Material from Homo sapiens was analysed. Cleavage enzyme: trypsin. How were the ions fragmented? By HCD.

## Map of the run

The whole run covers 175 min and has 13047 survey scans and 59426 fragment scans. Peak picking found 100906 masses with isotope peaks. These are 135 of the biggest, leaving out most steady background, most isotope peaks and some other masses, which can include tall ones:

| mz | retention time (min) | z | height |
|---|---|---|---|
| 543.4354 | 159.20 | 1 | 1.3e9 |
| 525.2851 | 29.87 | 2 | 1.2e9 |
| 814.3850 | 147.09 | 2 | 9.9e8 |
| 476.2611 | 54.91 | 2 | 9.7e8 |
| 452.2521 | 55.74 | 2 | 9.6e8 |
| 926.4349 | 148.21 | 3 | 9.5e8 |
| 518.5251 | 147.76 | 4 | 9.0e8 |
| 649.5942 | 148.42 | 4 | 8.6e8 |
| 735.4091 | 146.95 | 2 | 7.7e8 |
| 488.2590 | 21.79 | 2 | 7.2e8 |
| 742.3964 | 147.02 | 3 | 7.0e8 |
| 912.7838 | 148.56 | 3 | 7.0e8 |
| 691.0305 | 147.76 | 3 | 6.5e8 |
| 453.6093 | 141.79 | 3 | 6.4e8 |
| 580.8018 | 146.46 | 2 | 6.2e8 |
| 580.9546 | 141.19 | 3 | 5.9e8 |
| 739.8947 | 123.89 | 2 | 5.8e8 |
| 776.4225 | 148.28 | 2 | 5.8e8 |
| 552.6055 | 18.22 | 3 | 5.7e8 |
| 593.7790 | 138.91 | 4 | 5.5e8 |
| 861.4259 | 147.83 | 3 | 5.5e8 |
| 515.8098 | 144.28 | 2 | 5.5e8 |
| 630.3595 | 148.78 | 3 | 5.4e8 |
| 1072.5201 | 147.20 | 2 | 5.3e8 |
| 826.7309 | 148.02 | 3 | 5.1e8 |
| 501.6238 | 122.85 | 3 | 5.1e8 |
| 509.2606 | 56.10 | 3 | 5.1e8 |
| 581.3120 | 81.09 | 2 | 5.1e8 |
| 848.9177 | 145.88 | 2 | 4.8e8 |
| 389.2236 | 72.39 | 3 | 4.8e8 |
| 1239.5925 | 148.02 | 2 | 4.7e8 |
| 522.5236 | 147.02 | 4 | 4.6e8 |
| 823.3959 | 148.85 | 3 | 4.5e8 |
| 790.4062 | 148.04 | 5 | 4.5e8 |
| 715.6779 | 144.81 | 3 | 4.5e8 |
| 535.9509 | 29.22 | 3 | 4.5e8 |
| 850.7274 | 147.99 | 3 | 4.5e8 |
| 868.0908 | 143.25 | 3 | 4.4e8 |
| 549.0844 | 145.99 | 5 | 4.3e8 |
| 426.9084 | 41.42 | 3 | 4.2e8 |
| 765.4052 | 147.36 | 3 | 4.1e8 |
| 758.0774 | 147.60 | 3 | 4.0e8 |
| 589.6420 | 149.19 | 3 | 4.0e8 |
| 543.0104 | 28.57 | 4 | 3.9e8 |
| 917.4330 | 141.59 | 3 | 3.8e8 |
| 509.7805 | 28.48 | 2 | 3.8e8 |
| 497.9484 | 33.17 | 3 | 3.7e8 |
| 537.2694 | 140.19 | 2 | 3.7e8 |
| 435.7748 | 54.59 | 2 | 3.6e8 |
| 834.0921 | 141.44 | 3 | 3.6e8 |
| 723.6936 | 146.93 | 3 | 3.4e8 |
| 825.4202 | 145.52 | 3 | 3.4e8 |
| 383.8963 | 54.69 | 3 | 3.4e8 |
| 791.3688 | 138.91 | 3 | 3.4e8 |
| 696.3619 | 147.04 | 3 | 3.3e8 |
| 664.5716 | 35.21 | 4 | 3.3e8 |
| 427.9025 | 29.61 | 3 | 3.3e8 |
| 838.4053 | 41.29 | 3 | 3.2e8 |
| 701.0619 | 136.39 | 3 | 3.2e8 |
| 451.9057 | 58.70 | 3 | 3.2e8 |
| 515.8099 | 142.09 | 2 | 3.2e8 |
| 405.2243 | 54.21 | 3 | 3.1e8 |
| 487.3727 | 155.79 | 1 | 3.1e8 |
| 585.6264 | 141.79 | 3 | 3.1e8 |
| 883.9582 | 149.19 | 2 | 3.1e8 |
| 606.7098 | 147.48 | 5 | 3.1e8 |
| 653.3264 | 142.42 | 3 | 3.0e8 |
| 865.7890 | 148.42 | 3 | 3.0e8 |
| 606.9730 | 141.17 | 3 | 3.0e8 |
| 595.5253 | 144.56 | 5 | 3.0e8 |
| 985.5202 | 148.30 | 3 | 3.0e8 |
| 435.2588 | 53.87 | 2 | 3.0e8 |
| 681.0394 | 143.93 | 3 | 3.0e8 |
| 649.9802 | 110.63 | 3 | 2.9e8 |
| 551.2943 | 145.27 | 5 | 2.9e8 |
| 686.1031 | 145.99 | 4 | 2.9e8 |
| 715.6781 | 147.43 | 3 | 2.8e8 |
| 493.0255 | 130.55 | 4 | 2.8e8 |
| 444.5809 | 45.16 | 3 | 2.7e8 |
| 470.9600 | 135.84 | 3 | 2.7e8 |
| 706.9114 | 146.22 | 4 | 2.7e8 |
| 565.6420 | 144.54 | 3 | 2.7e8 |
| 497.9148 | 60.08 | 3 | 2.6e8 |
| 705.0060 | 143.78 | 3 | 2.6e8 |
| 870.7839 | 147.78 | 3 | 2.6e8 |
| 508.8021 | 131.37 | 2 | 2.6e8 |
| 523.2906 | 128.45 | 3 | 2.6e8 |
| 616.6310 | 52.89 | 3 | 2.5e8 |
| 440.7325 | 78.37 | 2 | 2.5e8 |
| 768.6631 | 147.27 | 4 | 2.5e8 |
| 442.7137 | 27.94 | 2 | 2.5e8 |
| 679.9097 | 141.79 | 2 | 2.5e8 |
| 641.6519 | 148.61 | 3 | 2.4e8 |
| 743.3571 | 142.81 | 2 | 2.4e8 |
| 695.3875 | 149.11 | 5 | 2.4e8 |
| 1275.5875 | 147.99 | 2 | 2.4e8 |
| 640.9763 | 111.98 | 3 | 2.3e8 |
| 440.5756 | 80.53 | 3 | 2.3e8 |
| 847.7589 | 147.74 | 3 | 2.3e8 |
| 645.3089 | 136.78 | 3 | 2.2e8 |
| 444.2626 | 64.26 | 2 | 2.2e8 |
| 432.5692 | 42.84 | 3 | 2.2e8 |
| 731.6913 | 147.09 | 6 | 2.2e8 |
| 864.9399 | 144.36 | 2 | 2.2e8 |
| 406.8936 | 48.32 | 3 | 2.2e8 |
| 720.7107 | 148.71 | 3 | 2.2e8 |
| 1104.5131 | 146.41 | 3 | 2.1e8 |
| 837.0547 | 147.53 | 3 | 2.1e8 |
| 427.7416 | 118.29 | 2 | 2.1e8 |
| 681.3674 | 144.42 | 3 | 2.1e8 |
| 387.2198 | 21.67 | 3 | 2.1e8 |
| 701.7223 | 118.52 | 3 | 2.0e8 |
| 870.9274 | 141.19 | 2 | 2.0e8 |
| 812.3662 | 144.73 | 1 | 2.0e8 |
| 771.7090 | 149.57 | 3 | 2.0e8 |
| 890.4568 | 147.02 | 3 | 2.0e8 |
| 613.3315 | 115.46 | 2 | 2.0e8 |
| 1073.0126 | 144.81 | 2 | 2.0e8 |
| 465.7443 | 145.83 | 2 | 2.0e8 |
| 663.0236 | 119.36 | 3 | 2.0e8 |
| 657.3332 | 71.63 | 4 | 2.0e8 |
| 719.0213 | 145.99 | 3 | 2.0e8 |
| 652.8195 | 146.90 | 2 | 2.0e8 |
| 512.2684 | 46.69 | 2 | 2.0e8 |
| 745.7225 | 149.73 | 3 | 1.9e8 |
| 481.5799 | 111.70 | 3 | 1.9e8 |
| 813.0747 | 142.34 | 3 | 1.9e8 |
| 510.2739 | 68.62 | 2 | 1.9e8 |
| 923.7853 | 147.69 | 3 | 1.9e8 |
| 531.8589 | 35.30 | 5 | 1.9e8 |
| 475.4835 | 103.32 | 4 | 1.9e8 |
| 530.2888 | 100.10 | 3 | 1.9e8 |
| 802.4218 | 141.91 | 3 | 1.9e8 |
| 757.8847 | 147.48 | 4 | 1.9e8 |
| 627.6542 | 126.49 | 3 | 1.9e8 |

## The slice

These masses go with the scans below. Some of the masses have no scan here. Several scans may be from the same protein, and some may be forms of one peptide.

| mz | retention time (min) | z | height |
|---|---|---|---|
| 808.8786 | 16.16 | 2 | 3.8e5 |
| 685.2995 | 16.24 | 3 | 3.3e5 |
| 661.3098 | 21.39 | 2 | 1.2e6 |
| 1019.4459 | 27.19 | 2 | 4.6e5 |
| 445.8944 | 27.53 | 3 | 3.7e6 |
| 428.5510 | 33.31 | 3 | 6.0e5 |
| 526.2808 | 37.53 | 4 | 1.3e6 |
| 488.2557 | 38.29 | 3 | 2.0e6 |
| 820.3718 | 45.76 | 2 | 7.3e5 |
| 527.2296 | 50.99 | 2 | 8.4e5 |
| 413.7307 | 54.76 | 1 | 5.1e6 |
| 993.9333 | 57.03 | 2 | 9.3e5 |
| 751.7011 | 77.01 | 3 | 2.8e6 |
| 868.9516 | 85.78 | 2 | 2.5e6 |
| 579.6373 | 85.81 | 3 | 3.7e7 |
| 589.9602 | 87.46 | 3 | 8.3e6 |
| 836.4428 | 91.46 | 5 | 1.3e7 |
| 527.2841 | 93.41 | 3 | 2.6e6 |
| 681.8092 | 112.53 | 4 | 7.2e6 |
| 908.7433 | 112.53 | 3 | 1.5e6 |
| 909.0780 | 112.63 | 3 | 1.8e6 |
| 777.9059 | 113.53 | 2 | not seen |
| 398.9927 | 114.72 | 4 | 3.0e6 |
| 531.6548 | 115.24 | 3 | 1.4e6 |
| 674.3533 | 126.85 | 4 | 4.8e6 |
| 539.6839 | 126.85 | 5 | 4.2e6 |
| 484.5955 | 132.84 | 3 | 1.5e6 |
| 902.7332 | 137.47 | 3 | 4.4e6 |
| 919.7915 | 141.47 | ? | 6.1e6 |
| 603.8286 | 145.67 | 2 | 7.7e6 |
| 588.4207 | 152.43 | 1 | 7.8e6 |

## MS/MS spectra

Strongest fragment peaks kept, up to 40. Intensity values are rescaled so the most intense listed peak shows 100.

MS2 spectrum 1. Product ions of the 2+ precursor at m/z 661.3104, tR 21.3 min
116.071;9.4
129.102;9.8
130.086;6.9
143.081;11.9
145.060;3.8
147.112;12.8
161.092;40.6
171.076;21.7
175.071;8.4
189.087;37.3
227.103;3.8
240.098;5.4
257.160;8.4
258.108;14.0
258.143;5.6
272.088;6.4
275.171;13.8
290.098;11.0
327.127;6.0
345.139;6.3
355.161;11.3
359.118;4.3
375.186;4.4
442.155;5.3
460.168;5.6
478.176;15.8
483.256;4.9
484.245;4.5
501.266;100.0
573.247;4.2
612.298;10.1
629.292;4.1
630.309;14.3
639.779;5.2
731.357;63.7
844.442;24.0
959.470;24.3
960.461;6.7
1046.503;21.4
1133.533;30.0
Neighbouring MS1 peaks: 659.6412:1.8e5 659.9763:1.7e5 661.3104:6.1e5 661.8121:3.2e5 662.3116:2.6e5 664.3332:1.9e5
What it could be:
1. TSSSDITEPEQK (prob. 0.99)
Protein: Ras/Rap GTPase-activating protein SynGAP (SYNGAP1, Q96PV0)
Fragment ions: y4 501.266, y6 731.357, a2 161.092, b2 189.087, y10 1133.533, y8 959.470, y7 844.442, b2-18 171.076, y9 1046.503, b5 478.176, y5 630.309, b3-18 258.108, y2 275.171, y1 147.112, int(PEQ) 355.161, int(SSD) 290.098, y5-18 612.298, y1-18 129.102, y2-18 257.160, int(SS) 175.071, y1-17 130.086, int(SSD-18) 272.088, b4-18 345.139, b5-18 460.168, y2-17 258.143, y4-18 483.256, y4-17 484.245, b6-18 573.247, int(EP) 227.103

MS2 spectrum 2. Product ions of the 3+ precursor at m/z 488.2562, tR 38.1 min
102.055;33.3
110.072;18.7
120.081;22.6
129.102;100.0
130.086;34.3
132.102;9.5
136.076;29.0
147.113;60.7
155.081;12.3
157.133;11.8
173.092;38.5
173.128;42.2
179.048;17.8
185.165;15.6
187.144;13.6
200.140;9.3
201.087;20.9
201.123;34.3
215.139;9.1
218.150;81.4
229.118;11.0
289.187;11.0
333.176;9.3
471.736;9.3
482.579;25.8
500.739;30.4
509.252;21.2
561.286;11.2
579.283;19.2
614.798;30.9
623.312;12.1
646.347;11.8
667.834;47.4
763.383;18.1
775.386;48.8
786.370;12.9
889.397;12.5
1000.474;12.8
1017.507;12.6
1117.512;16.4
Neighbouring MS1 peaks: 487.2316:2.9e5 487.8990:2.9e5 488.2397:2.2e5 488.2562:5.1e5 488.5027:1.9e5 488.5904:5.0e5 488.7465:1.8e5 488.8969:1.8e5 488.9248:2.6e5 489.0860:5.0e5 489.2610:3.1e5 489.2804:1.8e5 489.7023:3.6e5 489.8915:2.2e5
What it could be:
1. KYRPEEVDIDAK (prob. 0.99)
Protein: Pleckstrin homology domain-containing family A member 5 (PLEKHA5, Q9HAU0)
Fragment ions: y1-18 129.102, y2 218.150, y1 147.113, y11^2 667.834, y1-17 130.086, y2-17 201.123, imm. E 102.055, b10-17^2 614.798, b8-17^2 500.739, imm. Y 136.076, precursor-17^3 482.579, b8^2 509.252, b6-17 786.370, b8-17 1000.474, b8 1017.507, b10^2 623.312, y5 561.286, int(EV) 229.118, y3 333.176, y2-18 200.140

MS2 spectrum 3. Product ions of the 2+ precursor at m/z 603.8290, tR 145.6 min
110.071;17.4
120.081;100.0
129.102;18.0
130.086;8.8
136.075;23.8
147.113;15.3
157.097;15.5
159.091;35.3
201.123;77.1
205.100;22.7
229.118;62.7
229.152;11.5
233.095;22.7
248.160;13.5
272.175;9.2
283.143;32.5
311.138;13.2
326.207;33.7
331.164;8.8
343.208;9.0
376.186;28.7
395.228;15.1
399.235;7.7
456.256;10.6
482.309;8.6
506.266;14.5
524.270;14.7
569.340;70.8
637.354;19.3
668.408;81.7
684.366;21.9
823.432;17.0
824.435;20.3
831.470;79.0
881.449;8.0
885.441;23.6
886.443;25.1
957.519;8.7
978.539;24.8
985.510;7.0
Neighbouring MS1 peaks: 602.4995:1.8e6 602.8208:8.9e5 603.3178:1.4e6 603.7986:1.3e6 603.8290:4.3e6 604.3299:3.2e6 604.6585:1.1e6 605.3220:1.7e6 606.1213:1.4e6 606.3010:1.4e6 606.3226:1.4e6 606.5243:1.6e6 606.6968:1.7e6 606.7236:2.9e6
What it could be:
1. DLFYVSRPPL (prob. 0.99)
Protein: Ras/Rap GTPase-activating protein SynGAP (SYNGAP1, Q96PV0)
Fragment ions: imm. F 120.081, y6 668.408, y7 831.470, a2 201.123, y5 569.340, b2 229.118, y3 326.207, int(FY-28) 283.143, b3 376.186, y8 978.539, imm. Y 136.075, int(FY) 311.138, y2 229.152, int(VSR) 343.208, y4 482.309, b7 881.449

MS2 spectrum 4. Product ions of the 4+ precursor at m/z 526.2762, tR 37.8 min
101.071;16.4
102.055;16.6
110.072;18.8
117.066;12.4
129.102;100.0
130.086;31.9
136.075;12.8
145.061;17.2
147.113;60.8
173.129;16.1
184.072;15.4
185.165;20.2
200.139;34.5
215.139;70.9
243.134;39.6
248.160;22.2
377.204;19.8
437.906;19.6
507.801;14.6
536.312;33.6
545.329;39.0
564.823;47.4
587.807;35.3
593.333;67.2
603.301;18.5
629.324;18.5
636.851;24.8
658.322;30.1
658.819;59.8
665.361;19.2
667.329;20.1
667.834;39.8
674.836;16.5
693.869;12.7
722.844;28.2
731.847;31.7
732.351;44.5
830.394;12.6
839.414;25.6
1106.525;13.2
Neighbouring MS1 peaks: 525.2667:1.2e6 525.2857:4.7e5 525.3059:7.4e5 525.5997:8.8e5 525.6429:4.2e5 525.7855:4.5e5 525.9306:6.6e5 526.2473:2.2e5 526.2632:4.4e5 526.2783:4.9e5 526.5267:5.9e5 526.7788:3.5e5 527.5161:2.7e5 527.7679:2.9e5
What it could be:
1. KEGSIGGSGGSGGGGGGGLKPSITK (prob. 0.90)
Protein: Ras/Rap GTPase-activating protein SynGAP (SYNGAP1, Q96PV0)
Fragment ions: y1-18 129.102, y14^2 593.333, y1 147.113, y13^2 564.823, y5 545.329, y12^2 536.312, y1-17 130.086, y15^2 636.851, y2 248.160, y16^2 665.361, b7 629.324, imm. E 102.055, y11^2 507.801, y17^2 693.869, b10 830.394

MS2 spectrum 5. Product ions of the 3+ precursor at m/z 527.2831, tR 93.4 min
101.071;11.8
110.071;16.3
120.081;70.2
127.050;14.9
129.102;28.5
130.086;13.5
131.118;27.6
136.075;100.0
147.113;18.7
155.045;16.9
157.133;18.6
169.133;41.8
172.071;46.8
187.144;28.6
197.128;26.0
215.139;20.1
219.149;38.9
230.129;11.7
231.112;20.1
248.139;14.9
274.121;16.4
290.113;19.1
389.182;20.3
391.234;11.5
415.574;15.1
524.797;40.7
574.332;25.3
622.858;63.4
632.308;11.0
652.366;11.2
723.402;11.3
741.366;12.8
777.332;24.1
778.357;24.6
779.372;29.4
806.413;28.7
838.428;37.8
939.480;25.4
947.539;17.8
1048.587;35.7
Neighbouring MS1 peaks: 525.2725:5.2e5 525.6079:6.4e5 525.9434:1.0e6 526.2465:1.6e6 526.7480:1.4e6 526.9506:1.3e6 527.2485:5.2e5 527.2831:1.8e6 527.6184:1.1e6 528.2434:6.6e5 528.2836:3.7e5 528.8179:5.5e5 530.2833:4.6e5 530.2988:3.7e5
What it could be:
1. GNYPVTGLAFRQAGK selected as M+1 (prob. 0.90)
Protein: Vacuolar protein sorting-associated protein 11 homolog (VPS11, Q9H270)
Fragment ions: imm. Y 136.075, imm. F 120.081, y12^2 622.858, b2 172.071, int(PV-28) 169.133, y10^2 524.797, y10 1048.587, y1-18 129.102, int(PV) 197.128, y11^2 574.332, y1 147.113, y9 947.539, b2-17 155.045, y12^3 415.574, y1-17 130.086, imm. Q 101.071, b6 632.308

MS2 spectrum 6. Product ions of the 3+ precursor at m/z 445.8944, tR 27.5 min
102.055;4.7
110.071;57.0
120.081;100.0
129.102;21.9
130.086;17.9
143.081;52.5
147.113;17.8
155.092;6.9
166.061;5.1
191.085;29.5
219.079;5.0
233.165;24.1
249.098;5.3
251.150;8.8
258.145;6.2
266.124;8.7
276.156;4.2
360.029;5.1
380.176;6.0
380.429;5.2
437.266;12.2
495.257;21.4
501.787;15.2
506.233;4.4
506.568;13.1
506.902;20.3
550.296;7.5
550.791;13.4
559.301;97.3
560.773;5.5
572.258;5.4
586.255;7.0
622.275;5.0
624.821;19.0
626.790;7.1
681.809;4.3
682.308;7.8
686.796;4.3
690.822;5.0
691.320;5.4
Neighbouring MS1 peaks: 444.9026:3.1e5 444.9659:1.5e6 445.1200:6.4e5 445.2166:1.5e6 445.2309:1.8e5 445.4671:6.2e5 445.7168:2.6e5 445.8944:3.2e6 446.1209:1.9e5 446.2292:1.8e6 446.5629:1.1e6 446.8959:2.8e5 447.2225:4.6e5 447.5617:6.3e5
What it could be:
1. SMDESRLDRVK (prob. 0.99)
Protein: Ras/Rap GTPase-activating protein SynGAP (SYNGAP1, Q96PV0)
Fragment ions: y9^2 559.301, a2 191.085, y1-18 129.102, y10^2 624.821, y1-17 130.086, y1 147.113, y8^2 501.787, y9-17^2 550.791, y7^2 437.266, y9-18^2 550.296, b2 219.079, imm. E 102.055

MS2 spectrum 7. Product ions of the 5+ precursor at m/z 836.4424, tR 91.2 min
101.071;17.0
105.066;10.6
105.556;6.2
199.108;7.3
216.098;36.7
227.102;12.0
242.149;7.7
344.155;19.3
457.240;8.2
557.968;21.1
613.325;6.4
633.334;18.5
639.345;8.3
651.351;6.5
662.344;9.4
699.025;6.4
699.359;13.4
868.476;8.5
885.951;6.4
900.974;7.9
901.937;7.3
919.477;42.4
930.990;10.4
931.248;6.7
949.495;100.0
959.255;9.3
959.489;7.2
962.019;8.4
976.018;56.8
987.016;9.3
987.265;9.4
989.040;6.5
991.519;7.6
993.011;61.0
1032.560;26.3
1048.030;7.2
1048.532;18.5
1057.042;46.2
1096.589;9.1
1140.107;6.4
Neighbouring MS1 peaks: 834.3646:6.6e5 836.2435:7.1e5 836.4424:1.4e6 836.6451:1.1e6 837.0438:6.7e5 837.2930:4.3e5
What it could be:
1. SQQLTVSAAQKPRPSSGNLLQSPEPSYGPARPRQQSLSK selected as M+2 (prob. 0.90)
Protein: Ras/Rap GTPase-activating protein SynGAP (SYNGAP1, Q96PV0)
Fragment ions: y17^2 949.495, y18^2 993.011, b19^2 976.018, y19^2 1057.042, b18^2 919.477, b2 216.098, b20^2 1032.560, y15^3 557.968, b3 344.155, y17^3 633.334, y19-17^2 1048.532, imm. Q 101.071, int(PE) 227.102, y18^3 662.344, b21^2 1096.589, b6-18 639.345, b4 457.240, y16^2 900.974, int(QL) 242.149, int(PE-28) 199.108, y19-18^2 1048.030, b18^3 613.325, b22^2 1140.107

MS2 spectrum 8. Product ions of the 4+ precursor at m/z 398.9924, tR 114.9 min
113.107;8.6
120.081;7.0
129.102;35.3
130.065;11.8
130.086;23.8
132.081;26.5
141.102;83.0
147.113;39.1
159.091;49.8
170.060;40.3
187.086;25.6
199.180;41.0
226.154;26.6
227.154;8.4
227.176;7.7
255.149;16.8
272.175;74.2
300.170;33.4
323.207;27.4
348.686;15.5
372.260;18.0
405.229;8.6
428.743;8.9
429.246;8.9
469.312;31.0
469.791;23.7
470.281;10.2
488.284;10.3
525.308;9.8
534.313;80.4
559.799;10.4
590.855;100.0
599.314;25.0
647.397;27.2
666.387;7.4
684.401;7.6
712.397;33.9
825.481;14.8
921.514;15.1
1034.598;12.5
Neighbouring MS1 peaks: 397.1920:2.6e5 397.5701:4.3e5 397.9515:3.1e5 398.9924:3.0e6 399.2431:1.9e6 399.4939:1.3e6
What it could be:
1. LWIIEARELPPKK (prob. 0.98)
Protein: Ras/Rap GTPase-activating protein SynGAP (SYNGAP1, Q96PV0)
Fragment ions: y10^2 590.855, y9^2 534.313, a2 272.175, imm. W 159.091, int(II-28) 199.180, y1 147.113, y1-18 129.102, b2 300.170, y4 469.312, int(PPK) 323.207, y11^2 647.397, int(PK) 226.154, y1-17 130.086, y8^2 469.791, y3 372.260, y9-18^2 525.308, int(II) 227.176

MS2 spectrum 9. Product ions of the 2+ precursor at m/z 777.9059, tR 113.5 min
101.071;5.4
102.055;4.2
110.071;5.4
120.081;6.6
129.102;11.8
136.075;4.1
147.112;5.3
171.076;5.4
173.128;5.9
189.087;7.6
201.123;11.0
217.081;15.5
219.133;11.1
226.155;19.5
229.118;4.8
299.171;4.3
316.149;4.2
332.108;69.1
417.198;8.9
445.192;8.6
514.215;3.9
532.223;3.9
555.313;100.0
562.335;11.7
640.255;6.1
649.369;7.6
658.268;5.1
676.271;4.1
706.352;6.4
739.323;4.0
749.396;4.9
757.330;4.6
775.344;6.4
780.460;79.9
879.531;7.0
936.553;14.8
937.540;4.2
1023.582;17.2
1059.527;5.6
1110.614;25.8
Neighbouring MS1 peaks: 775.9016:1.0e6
What it could be:
1. SEDLSSGVPKPPAASI (prob. 0.99)
Protein: Ras/Rap GTPase-activating protein SynGAP (SYNGAP1, Q96PV0)
Fragment ions: y6 555.313, y8 780.460, b3 332.108, y12 1110.614, int(PK) 226.155, y11 1023.582, b2 217.081, y10 936.553, int(PKPPAA) 562.335, y2 219.133, y2-18 201.123, a4 417.198, b4 445.192, a2 189.087, y9 879.531, b8 775.344, b7-18 658.268, int(DL) 229.118, b8-18 757.330, imm. E 102.055, int(DLS) 316.149, b7 676.271, b5 532.223, b5-18 514.215

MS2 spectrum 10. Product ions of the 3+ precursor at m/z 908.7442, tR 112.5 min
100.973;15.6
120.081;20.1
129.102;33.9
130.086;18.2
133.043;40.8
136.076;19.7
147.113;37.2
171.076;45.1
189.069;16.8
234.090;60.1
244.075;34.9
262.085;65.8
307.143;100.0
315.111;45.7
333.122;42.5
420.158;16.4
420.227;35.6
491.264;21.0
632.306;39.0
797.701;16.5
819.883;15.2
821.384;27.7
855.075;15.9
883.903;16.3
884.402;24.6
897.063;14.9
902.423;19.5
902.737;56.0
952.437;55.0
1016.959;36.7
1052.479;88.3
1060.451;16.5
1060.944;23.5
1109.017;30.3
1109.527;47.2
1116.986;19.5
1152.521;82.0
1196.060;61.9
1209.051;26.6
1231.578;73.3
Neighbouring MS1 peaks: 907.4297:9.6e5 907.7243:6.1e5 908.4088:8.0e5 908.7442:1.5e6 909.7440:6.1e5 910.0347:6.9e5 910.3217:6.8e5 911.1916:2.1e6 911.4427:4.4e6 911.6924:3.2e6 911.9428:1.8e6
What it could be:
1. C(+57.02)TASSLAEHQANLRMC(+57.02)C(+57.02)ELALC(+57.02)K selected as M+1 (prob. 0.99)
Protein: Ras/Rap GTPase-activating protein SynGAP (SYNGAP1, Q96PV0)
Fragment ions: y2 307.143, y17^2 1052.479, b20^2 1152.521, y21^2 1231.578, b2 262.085, y20^2 1196.060, a2 234.090, precursor-17^3 902.737, y15^2 952.437, y18^2 M+1 1109.527, b3-18 315.111, b3 333.122, a1 133.043, y1 147.113, y16^2 1016.959, y3 420.227, b2-18 244.075, y1-18 129.102, y18^2 1109.017, y21^3 821.384, b21^2 1209.051, y14^2 M+1 884.402, b18^2 M+1 1060.944, y4 491.264, b19^2 1116.986, precursor-18^3 902.423, y1-17 130.086, b18^2 1060.451, y20^3 797.701, b4 420.158, y14^2 883.903, y13^2 819.883

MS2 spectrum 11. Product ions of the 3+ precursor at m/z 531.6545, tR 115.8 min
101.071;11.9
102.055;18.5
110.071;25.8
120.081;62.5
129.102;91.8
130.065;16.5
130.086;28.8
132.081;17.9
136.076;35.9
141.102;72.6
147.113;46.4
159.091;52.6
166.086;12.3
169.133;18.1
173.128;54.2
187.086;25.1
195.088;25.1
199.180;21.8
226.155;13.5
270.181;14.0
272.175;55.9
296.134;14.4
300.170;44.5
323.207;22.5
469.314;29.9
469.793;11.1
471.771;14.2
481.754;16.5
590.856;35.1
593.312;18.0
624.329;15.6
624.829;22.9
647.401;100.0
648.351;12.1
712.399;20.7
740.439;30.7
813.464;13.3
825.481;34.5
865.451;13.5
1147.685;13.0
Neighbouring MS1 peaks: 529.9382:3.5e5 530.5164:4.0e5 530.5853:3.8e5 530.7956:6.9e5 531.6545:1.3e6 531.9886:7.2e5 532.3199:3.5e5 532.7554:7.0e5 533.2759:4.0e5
The same neutral mass as scan 8, at another charge. The peaks in common include that scan's b2, y1, y4, y8^2, y10^2 and y11^2.
What it could be:
1. LWIIEARELPPKK (prob. 0.99)
Protein: Ras/Rap GTPase-activating protein SynGAP (SYNGAP1, Q96PV0)
Fragment ions: y11^2 647.401, y1-18 129.102, a2 272.175, imm. W 159.091, y1 147.113, b2 300.170, y10^2 590.856, y12^2 740.439, y4 469.314, y1-17 130.086, int(PPK) 323.207, imm. E 102.055, y8^2 469.793

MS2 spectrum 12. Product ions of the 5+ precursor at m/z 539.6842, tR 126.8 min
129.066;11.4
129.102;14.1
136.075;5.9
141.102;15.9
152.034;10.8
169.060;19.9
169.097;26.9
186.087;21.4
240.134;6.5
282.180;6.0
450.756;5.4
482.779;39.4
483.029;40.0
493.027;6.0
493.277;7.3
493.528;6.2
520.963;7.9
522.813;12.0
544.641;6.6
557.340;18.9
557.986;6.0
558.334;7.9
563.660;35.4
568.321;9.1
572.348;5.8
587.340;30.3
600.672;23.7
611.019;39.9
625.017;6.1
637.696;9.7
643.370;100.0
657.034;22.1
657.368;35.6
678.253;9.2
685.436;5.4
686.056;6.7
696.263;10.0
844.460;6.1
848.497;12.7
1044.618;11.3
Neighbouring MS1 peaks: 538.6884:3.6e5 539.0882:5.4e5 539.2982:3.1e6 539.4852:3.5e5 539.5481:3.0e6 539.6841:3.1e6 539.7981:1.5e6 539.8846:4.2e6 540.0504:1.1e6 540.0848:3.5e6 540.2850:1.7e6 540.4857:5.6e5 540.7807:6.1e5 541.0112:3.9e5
What it could be:
1. QYSMEGAPAAPFRPSQGFLSRRLK (prob. 0.90)
Protein: Ras/Rap GTPase-activating protein SynGAP (SYNGAP1, Q96PV0)
Fragment ions: y17^3 643.370, y16^3 611.019, y14^3 563.660, y15^3 587.340, y1-18 129.102, b6 696.263, b6-18 678.253, y19^3 686.056, int(APA) 240.134, imm. Y 136.075

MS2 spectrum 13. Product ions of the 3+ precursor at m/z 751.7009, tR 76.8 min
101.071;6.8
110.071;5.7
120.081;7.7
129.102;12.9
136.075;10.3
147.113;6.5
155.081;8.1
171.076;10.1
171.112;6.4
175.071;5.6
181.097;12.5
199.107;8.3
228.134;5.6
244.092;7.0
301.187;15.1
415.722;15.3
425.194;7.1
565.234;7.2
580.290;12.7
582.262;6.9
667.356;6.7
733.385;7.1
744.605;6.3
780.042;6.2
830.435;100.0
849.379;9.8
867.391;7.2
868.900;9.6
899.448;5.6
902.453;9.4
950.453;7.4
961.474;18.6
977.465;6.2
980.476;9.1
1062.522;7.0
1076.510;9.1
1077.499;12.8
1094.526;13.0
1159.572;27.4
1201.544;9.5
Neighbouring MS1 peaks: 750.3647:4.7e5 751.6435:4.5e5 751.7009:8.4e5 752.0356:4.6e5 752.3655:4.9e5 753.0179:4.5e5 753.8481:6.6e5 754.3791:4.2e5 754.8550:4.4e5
What it could be:
1. QHSQTPSTLNPTMPASERTVA (prob. 0.90)
Protein: Ras/Rap GTPase-activating protein SynGAP (SYNGAP1, Q96PV0)
Fragment ions: y8 830.435, y11 1159.572, y9 961.474, y8^2 415.722, b10 1094.526, b10-17 1077.499, y11^2 580.290, int(TP-18) 181.097, b8-18 849.379, b10-18 1076.510, b9 980.476, int(TP) 199.107, b8 867.391, b5-17 565.234, y7 733.385, b8-18^2 425.194, y10 1062.522, b5 582.262, a1 101.071, y2-18 171.112, imm. H 110.071, int(LN) 228.134

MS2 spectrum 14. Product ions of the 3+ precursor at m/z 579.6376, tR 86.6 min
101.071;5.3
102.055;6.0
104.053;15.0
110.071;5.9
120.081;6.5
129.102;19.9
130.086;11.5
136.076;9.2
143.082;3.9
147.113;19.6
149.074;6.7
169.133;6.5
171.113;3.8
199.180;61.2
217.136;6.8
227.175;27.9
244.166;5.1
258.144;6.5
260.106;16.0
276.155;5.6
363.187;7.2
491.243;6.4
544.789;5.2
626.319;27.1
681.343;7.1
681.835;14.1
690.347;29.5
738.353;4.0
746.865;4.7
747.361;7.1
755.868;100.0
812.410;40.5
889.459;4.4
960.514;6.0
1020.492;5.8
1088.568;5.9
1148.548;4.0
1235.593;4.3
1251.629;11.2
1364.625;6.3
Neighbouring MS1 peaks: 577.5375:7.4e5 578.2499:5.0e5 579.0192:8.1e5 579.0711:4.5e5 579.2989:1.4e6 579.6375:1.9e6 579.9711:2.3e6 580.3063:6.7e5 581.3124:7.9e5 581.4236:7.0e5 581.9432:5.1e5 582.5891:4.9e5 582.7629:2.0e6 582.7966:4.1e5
What it could be:
1. ILMQYQARLEQSEK (prob. 0.99)
Protein: Ras/Rap GTPase-activating protein SynGAP (SYNGAP1, Q96PV0)
Fragment ions: y12^2 755.868, a2 199.180, y13^2 812.410, y11^2 690.347, b2 227.175, y10^2 626.319, y1-18 129.102, y1 147.113, int(MQ) 260.106, imm. M 104.053, y11-17^2 681.835, y1-17 130.086, y10 1251.629, imm. Y 136.076, y3 363.187, y12-17^2 747.361, y11-18^2 681.343, y2-18 258.144, y4 491.243, y8 960.514, imm. E 102.055, y9 1088.568, y2 276.155, imm. Q 101.071, y9^2 544.789, y12-18^2 746.865

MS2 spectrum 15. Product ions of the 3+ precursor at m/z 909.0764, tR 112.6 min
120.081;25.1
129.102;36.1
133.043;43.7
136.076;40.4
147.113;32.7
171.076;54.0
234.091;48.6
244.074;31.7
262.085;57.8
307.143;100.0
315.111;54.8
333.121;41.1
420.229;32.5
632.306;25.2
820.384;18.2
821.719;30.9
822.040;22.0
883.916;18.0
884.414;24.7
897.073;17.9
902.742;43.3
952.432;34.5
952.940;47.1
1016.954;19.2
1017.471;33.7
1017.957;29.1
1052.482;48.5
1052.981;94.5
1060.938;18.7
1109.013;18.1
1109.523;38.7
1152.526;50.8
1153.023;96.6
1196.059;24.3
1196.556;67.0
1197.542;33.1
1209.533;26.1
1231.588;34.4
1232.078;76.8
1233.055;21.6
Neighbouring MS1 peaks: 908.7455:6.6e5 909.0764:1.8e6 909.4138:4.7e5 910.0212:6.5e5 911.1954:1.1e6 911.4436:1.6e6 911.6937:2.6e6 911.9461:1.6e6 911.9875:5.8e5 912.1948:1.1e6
What it could be:
1. C(+57.02)TASSLAEHQANLRMC(+57.02)C(+57.02)ELALC(+57.02)K selected as M+2 (prob. 0.40)
2. C(+57.02)TASSLAEHQAN(+0.98)LRMC(+57.02)C(+57.02)ELALC(+57.02)K selected as M+1 (prob. 0.40)
3. C(+57.02)TASSLAEHQ(+0.98)ANLRMC(+57.02)C(+57.02)ELALC(+57.02)K selected as M+1 (prob. 0.10)
Protein: Ras/Rap GTPase-activating protein SynGAP (SYNGAP1, Q96PV0)
Fragment ions for the first candidate: y2 307.143, b20^2 M+1 1153.023, y17^2 M+1 1052.981, y20^2 M+1 1196.556, b2 262.085, b3-18 315.111, b20^2 1152.526, a2 234.091, y17^2 1052.482, y15^2 M+1 952.940, a1 133.043, precursor-17^3 902.742, b3 333.121, y18^2 M+1 1109.523, y1-18 129.102, y15^2 952.432, y21^2 1231.588, y1 147.113, y3 420.229, b2-18 244.074, y14^2 M+1 884.414, y20^2 1196.059, y16^2 1016.954, y18^2 1109.013, y14^2 883.916

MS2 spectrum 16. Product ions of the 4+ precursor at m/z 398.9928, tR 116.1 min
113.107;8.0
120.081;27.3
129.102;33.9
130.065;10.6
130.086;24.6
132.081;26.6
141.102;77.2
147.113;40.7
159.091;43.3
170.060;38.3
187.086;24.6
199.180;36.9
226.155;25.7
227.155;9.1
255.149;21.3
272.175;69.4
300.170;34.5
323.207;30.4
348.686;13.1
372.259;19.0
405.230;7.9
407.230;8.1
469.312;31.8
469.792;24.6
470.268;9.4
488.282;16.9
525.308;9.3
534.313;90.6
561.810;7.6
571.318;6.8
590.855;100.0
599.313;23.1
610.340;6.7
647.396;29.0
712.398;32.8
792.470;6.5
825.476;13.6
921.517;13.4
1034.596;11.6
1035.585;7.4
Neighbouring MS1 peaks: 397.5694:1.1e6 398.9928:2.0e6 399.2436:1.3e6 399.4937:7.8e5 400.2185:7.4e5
The same neutral mass as scan 11, at another charge and at about the same time. The peaks in common include that scan's b2, y1, y4, y8^2, y10^2 and y11^2.
What it could be:
1. LWIIEARELPPKK (prob. 0.99)
Protein: Ras/Rap GTPase-activating protein SynGAP (SYNGAP1, Q96PV0)
Fragment ions: y10^2 590.855, y9^2 534.313, a2 272.175, imm. W 159.091, y1 147.113, b2 300.170, y1-18 129.102, y4 469.312, int(PPK) 323.207, y11^2 647.396, int(PK) 226.155, y1-17 130.086, y8^2 469.792, y3 372.259, int(IEAR) 470.268, y9-18^2 525.308

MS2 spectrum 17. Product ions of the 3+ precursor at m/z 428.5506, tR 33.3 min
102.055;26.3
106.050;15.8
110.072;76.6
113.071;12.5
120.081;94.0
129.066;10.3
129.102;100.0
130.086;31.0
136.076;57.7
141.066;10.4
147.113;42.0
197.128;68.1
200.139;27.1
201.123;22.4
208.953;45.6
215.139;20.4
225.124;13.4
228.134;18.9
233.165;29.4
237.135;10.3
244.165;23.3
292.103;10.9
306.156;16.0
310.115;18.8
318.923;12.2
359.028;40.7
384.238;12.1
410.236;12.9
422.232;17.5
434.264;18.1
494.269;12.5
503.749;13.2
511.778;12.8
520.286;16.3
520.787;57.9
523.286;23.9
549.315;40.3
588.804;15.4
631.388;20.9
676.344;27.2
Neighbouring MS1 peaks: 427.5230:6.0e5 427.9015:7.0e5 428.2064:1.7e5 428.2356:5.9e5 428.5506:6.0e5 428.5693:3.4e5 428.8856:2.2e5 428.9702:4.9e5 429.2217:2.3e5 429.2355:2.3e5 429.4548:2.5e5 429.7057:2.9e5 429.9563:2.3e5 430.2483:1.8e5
What it could be:
1. IFDGSTNPAHPK (prob. 0.70)
Protein: [Pyruvate dehydrogenase (acetyl-transferring)] kinase isozyme 2, mitochondrial (PDK2, Q15119), if the peptide is right
Fragment ions: y1-18 129.102, imm. F 120.081, imm. H 110.072, y1 147.113, y5 549.315, y1-17 130.086, a2 233.165, y2 244.165, int(PAH) 306.156

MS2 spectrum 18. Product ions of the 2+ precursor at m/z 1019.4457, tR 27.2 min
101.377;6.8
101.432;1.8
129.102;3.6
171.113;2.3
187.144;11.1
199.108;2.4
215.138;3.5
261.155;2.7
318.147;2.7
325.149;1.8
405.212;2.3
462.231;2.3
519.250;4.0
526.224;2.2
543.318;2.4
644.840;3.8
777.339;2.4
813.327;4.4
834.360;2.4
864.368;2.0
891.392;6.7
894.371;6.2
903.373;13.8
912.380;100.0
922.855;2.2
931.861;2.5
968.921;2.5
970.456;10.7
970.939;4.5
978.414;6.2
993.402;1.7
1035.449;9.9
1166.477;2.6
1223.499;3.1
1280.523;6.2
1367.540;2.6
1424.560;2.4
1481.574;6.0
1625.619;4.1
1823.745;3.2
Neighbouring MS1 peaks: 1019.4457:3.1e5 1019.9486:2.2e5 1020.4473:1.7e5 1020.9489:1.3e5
What it could be:
1. TLPTGSGGSGGMGSGGGGGSGGGSGGK (prob. 0.99)
Protein: Ras/Rap GTPase-activating protein SynGAP (SYNGAP1, Q96PV0)
Fragment ions: y25^2 912.380, y25-18^2 903.373, a2 187.144, y15 1035.449, y13 891.392, y18 1280.523, y14 978.414, y21 1481.574, y23^2 813.327, y23 1625.619, y7 519.250, y1-18 129.102, b2 215.138, y25 1823.745, y17 1223.499, y3 261.155, y16 1166.477, y19 1367.540, y26^2 968.921, y12 834.360, y11 777.339, int(PT) 199.108, y20 1424.560, y5 405.212, y6 462.231, int(PT-28) 171.113

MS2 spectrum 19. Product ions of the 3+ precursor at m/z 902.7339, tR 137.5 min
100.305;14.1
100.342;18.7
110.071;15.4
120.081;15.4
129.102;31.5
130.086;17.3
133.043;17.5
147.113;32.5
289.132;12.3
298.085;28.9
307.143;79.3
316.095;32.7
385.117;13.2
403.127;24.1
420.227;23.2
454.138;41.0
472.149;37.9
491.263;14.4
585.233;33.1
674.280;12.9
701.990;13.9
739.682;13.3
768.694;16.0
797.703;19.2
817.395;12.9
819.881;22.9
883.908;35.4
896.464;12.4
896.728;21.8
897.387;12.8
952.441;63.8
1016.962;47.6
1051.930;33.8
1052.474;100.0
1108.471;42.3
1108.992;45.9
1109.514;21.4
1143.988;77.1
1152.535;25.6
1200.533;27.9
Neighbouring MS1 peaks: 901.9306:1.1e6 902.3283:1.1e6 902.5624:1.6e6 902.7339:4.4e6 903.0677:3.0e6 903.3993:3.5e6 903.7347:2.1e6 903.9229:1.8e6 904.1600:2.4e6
What it could be:
1. C(+39.99)TASSLAEHQANLRMC(+57.02)C(+57.02)ELALC(+57.02)K (prob. 0.70)
Protein: Ras/Rap GTPase-activating protein SynGAP (SYNGAP1, Q96PV0), if the peptide is right
Fragment ions: y17^2 1052.474, y2 307.143, b20^2 1143.988, y15^2 952.441, y16^2 1016.962, b19^2 1108.471, b5-18 472.149, y14^2 883.908, b18^2 1051.930, b6-18 585.233, b3 316.095, y1 147.113, y1-18 129.102, b3-18 298.085, b21^2 1200.533, y19^2 1152.535, b4 403.127, y3 420.227, y13^2 819.881, precursor-18^3 896.728, y20^3 797.703, imm. C(cam) 133.043, y1-17 130.086, imm. H 110.071, y4 491.263, b4-18 385.117, b7 674.280, y2-18 289.132

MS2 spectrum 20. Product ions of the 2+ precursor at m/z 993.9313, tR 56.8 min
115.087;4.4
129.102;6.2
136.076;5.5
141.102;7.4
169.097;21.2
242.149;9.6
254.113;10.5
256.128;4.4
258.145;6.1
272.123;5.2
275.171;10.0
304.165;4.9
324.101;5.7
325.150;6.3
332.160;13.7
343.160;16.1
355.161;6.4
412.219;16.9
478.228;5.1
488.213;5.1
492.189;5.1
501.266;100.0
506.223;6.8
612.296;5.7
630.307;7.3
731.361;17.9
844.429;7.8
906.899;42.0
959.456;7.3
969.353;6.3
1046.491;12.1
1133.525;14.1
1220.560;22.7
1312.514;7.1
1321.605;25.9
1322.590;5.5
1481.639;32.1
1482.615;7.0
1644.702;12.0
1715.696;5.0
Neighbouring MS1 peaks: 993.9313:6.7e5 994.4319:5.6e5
Relative to scan 1, the neutral mass is about 665.24 Da heavier. The peaks in common include scan 1's y2, y4, y5, y6, y7, y8, y9 and y10.
What it could be:
1. SSPAYC(+57.02)TSSSDITEPEQK (prob. 0.99)
Protein: Ras/Rap GTPase-activating protein SynGAP (SYNGAP1, Q96PV0)
Fragment ions: y4 501.266, y16^2 906.899, y13 1481.639, y12 1321.605, y11 1220.560, int(PA) 169.097, y6 731.361, b4 343.160, y10 1133.525, int(PAY) 332.160, y9 1046.491, y14 1644.702, b3-18 254.113, y2 275.171, y7 844.429, int(PA-28) 141.102, y5 630.307, y8 959.456, b5 506.223, int(PEQ) 355.161, b4-18 325.150, y1-18 129.102, y2-17 258.145, int(YC(+57.02)) 324.101, y5-18 612.296, imm. Y 136.076, b3 272.123, b5-18 488.213, int(PAYC(+57.02)) 492.189, a5 478.228, int(SPA) 256.128

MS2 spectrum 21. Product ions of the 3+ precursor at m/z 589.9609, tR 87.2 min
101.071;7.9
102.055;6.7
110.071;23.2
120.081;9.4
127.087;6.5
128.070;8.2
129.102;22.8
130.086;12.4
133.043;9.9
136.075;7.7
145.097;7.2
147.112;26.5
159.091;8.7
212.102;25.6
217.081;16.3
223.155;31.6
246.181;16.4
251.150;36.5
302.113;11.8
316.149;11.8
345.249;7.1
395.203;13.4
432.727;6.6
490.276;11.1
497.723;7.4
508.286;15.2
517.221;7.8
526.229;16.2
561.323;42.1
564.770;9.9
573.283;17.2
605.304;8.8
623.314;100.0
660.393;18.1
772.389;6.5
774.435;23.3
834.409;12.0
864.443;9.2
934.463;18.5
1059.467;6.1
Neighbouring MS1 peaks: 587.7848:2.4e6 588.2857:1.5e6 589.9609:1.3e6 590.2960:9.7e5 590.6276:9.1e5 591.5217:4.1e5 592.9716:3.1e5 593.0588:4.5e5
What it could be:
1. HIGSIDPNC(+57.02)NVSEVVK (prob. 0.99)
Protein: [Pyruvate dehydrogenase (acetyl-transferring)] kinase isozyme 2, mitochondrial (PDK2, Q15119)
Fragment ions: b6 623.314, y5 561.323, b2 251.150, a2 223.155, y1 147.112, int(PN) 212.102, y7 774.435, imm. H 110.071, y1-18 129.102, y8 934.463, y6 660.393, y10^2 573.283, y2 246.181, int(SE) 217.081, b5 508.286, b4 395.203, y1-17 130.086, b8 834.409, int(SID) 316.149, b5-18 490.276, imm. C(cam) 133.043, y10-17^2 564.770, b6-18 605.304, b9^2 497.723, y3 345.249, imm. E 102.055

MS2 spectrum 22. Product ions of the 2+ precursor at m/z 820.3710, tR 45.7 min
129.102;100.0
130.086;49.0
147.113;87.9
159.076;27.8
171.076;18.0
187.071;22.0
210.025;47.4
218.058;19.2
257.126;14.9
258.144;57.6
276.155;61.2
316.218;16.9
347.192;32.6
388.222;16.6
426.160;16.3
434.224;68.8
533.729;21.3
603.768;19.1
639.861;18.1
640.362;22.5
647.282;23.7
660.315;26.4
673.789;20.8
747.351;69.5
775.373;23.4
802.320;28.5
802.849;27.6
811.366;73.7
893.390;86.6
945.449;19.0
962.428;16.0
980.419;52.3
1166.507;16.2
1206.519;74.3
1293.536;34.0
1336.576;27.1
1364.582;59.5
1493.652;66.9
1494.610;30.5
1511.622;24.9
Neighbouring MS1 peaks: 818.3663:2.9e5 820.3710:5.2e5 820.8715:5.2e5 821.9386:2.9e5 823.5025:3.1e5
What it could be:
1. GC(+57.02)GTVRFDSPESAEK (prob. 0.99)
Protein: Myelin expression factor 2 (MYEF2, Q9P2K5)
Fragment ions: y1-18 129.102, y1 147.113, b8 893.390, b11 1206.519, precursor-18^2 811.366, y7 747.351, y4 434.224, b14 1493.652, y2 276.155, b13 1364.582, y2-18 258.144, b9 980.419, y1-17 130.086, b12 1293.536, y3 347.192, int(GT) 159.076, y6 660.315, b12^2 647.282, b13-18^2 673.789, b2 218.058, b11^2 603.768, b9-18 962.428

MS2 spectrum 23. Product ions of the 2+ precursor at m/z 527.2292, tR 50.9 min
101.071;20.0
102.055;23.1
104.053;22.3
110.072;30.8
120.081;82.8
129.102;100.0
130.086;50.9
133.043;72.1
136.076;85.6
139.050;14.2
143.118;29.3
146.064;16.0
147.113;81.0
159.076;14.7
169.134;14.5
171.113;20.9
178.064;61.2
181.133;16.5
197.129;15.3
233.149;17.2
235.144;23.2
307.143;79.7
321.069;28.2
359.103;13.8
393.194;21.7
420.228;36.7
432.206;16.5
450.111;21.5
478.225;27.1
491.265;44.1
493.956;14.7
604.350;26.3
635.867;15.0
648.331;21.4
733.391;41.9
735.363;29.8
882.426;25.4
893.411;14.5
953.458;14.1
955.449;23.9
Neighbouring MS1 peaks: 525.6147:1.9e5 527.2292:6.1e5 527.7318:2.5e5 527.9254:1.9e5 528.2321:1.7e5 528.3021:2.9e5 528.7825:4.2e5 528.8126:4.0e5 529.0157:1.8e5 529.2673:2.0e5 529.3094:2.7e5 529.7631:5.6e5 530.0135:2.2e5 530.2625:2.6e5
What it could be:
1. C(+57.02)C(+57.02)ELALC(+57.02)K (prob. 0.99)
Protein: Ras/Rap GTPase-activating protein SynGAP (SYNGAP1, Q96PV0)
Fragment ions: y1-18 129.102, y1 147.113, y2 307.143, a1 133.043, y1-17 130.086, y4 491.265, y6 733.391, y3 420.228, b2 321.069, y5 604.350, imm. E 102.055, b3 450.111

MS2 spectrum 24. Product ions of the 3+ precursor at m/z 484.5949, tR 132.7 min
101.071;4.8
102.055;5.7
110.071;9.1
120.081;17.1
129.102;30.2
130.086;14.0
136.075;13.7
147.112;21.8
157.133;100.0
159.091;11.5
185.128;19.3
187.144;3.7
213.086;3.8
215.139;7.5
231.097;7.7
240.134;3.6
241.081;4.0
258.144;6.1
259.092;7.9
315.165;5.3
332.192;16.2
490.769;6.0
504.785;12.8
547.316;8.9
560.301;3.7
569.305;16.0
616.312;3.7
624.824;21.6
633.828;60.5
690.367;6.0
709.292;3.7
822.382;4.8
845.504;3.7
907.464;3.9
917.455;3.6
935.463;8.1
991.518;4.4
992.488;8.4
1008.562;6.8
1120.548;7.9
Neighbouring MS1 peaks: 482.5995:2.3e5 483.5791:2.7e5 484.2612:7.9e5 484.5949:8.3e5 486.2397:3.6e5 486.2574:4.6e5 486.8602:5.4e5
What it could be:
1. AIEEYMRLIGQK selected as M+1 (prob. 0.99)
Protein: Ras/Rap GTPase-activating protein SynGAP (SYNGAP1, Q96PV0)
Fragment ions: a2 157.133, y10^2 633.828, y1-18 129.102, y1 147.112, y10-18^2 624.824, b2 185.128, y3 332.192, y9^2 569.305, y1-17 130.086, imm. Y 136.075, y8^2 504.785, int(EE) 259.092, int(EE-28) 231.097, y8 1008.562, y2-17 258.144, y11^2 690.367, imm. E 102.055, y3-17 315.165, imm. Q 101.071, int(EE-18) 241.081, b9^2 560.301, y7 845.504

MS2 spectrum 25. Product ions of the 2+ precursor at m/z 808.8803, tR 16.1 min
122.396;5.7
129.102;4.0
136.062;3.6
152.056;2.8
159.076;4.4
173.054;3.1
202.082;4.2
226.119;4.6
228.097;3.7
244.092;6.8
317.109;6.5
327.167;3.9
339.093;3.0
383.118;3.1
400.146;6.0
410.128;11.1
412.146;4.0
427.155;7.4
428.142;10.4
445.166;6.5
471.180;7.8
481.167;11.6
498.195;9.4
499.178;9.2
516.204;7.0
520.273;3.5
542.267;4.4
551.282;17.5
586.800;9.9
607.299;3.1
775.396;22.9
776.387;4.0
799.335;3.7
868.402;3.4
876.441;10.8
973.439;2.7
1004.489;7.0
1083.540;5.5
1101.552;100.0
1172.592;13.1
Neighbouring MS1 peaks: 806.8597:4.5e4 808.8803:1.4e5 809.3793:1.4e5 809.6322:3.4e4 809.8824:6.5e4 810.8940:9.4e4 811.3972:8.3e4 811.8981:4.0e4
What it could be:
1. SNDGAAPGATPASGSAASK (prob. 0.99)
Protein: Vacuolar protein sorting-associated protein 11 homolog (VPS11, Q9H270)
Fragment ions: y13 1101.552, y9 775.396, y13^2 551.282, y14 1172.592, y10 876.441, b5-17 428.142, y14^2 586.800, b6-18 498.195, b6-17 499.178, b5-18 427.155, b6 516.204, y12 1004.489, int(DGA) 244.092, b5 445.166, b3 317.109, y13-18 1083.540, int(APG) 226.119, int(AS) 159.076, y13-18^2 542.267, b2 202.082, y1-18 129.102, int(PGAT) 327.167, y6 520.273, int(DG) 173.054, y7 607.299

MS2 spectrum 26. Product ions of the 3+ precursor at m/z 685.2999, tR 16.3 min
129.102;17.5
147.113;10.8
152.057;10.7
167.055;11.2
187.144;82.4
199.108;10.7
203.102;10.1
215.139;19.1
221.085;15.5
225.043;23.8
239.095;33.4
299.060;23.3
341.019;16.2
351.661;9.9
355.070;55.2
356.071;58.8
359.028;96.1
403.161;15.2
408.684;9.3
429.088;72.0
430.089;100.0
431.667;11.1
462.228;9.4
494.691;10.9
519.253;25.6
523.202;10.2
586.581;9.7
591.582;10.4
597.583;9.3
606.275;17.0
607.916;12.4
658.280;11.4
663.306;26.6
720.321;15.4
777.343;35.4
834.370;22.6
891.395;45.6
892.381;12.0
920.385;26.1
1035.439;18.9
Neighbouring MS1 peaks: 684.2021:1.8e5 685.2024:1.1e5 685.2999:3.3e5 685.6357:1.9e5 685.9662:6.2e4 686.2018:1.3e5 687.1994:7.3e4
Compared with scan 18, this peptide measures about 16.00 Da heavier. Shared peaks include scan 18's b2, y6, y7, y11, y12, y13 and y15. Moved by the same mass, divided by the ion's charge: scan 18's y25^2 to 920.385.
What it could be:
1. TLPTGSGGSGGM(+15.99)GSGGGGGSGGGSGGK (prob. 0.60)
2. TLP(+15.99)TGSGGSGGMGSGGGGGSGGGSGGK (prob. 0.25)
Protein: Ras/Rap GTPase-activating protein SynGAP (SYNGAP1, Q96PV0)
Fragment ions for the first candidate: a2 187.144, y13 891.395, y11 777.343, y9 663.306, y25^2 920.385, y7 519.253, y12 834.370, b2 215.139, y15 1035.439, y1-18 129.102, y8 606.275, y10 720.321, y1 147.113, y10-18^2 351.661, y6 462.228, y12-18^2 408.684

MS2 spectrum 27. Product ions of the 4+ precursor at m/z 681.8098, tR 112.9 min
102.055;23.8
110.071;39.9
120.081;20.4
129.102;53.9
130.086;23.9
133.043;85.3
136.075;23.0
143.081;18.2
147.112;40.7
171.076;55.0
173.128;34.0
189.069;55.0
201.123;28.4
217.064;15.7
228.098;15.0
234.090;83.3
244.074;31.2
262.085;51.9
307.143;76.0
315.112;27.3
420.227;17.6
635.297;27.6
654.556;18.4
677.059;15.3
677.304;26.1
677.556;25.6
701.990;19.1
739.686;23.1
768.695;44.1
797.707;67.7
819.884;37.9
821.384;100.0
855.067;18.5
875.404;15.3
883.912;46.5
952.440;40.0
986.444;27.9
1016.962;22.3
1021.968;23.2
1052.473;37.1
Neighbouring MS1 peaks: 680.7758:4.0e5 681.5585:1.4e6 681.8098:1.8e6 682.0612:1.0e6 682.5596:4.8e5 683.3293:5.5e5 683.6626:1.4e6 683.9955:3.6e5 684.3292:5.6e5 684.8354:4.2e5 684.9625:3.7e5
What it could be:
1. C(+57.02)TASSLAEHQANLRMC(+57.02)C(+57.02)ELALC(+57.02)K selected as M+1 (prob. 0.99)
Protein: Ras/Rap GTPase-activating protein SynGAP (SYNGAP1, Q96PV0)
Fragment ions: y21^3 821.384, a1 133.043, a2 234.090, y2 307.143, y20^3 797.707, y1-18 129.102, b2 262.085, y14^2 883.912, y19^3 768.695, y1 147.112, y15^2 952.440, imm. H 110.071, y13^2 819.884, y17^2 1052.473, int(SL-28) 173.128, b2-18 244.074, int(SL) 201.123, y15^3 635.297, b3-18 315.112, precursor-17^4 677.304, precursor-17^4 M+1 677.556, y1-17 130.086, imm. E 102.055, y18^3 739.686, y16^2 1016.962, y17^3 701.990, y22^3 855.067, y3 420.227, y7-18 875.404, precursor-18^4 677.059

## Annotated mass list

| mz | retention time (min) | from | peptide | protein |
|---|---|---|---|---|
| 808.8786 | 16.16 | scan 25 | SNDGAAPGATPASGSAASK | VPS11 |
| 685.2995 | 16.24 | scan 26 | TLPTGSGGSGGM(+15.99)GSGGGGGSGGGSGGK (site uncertain) | SYNGAP1 |
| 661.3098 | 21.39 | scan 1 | TSSSDITEPEQK | SYNGAP1 |
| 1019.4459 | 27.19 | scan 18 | TLPTGSGGSGGMGSGGGGGSGGGSGGK | SYNGAP1 |
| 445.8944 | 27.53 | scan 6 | SMDESRLDRVK | SYNGAP1 |
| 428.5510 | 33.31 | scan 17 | IFDGSTNPAHPK (uncertain) | PDK2, if the peptide is right |
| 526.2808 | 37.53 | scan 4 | KEGSIGGSGGSGGGGGGGLKPSITK | SYNGAP1 |
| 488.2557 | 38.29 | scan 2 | KYRPEEVDIDAK | PLEKHA5 |
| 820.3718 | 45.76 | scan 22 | GC(+57.02)GTVRFDSPESAEK | MYEF2 |
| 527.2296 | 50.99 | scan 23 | C(+57.02)C(+57.02)ELALC(+57.02)K | SYNGAP1 |
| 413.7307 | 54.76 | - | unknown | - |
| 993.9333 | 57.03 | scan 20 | SSPAYC(+57.02)TSSSDITEPEQK | SYNGAP1 |
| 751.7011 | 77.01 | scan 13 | QHSQTPSTLNPTMPASERTVA | SYNGAP1 |
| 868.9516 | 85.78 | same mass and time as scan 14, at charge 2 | ILMQYQARLEQSEK | SYNGAP1 |
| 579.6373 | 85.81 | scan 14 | ILMQYQARLEQSEK | SYNGAP1 |
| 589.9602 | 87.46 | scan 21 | HIGSIDPNC(+57.02)NVSEVVK | PDK2 |
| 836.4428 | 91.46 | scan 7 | SQQLTVSAAQKPRPSSGNLLQSPEPSYGPARPRQQSLSK selected as M+2 | SYNGAP1 |
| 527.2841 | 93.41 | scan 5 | GNYPVTGLAFRQAGK selected as M+1 | VPS11 |
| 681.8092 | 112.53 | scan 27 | C(+57.02)TASSLAEHQANLRMC(+57.02)C(+57.02)ELALC(+57.02)K selected as M+1 | SYNGAP1 |
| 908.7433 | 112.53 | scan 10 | C(+57.02)TASSLAEHQANLRMC(+57.02)C(+57.02)ELALC(+57.02)K selected as M+1 | SYNGAP1 |
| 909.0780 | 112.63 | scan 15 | C(+57.02)TASSLAEHQANLRMC(+57.02)C(+57.02)ELALC(+57.02)K selected as M+2 (uncertain) | SYNGAP1 |
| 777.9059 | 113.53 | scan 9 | SEDLSSGVPKPPAASI | SYNGAP1 |
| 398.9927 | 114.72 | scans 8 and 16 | LWIIEARELPPKK | SYNGAP1 |
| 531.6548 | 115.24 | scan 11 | LWIIEARELPPKK | SYNGAP1 |
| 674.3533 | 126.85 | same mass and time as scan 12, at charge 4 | QYSMEGAPAAPFRPSQGFLSRRLK | SYNGAP1 |
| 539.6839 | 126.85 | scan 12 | QYSMEGAPAAPFRPSQGFLSRRLK | SYNGAP1 |
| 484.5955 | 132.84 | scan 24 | AIEEYMRLIGQK selected as M+1 | SYNGAP1 |
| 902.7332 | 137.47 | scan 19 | C(+39.99)TASSLAEHQANLRMC(+57.02)C(+57.02)ELALC(+57.02)K (uncertain) | SYNGAP1, if the peptide is right |
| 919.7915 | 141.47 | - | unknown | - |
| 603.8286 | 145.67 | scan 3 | DLFYVSRPPL | SYNGAP1 |
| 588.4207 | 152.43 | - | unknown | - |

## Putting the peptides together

- Scans 1, 3, 4, 6, 7, 8, 9, 10, 11, 12, 13, 14, 15, 16, 18, 20, 23, 24, 26 and 27: 15 peptides of Ras/Rap GTPase-activating protein SynGAP (SYNGAP1, Q96PV0). These scans cover residues 115-138, 266-278, 366-392, 493-504, 531-553, 804-813, 816-833, 985-1000, 1073-1156, 1186-1196 and 1233-1246 of its 1343 residues. Scan 19 may belong here too.
- Scans 5 and 25: 2 peptides of Vacuolar protein sorting-associated protein 11 homolog (VPS11, Q9H270). These scans cover residues 23-41 and 185-199 of its 941 residues.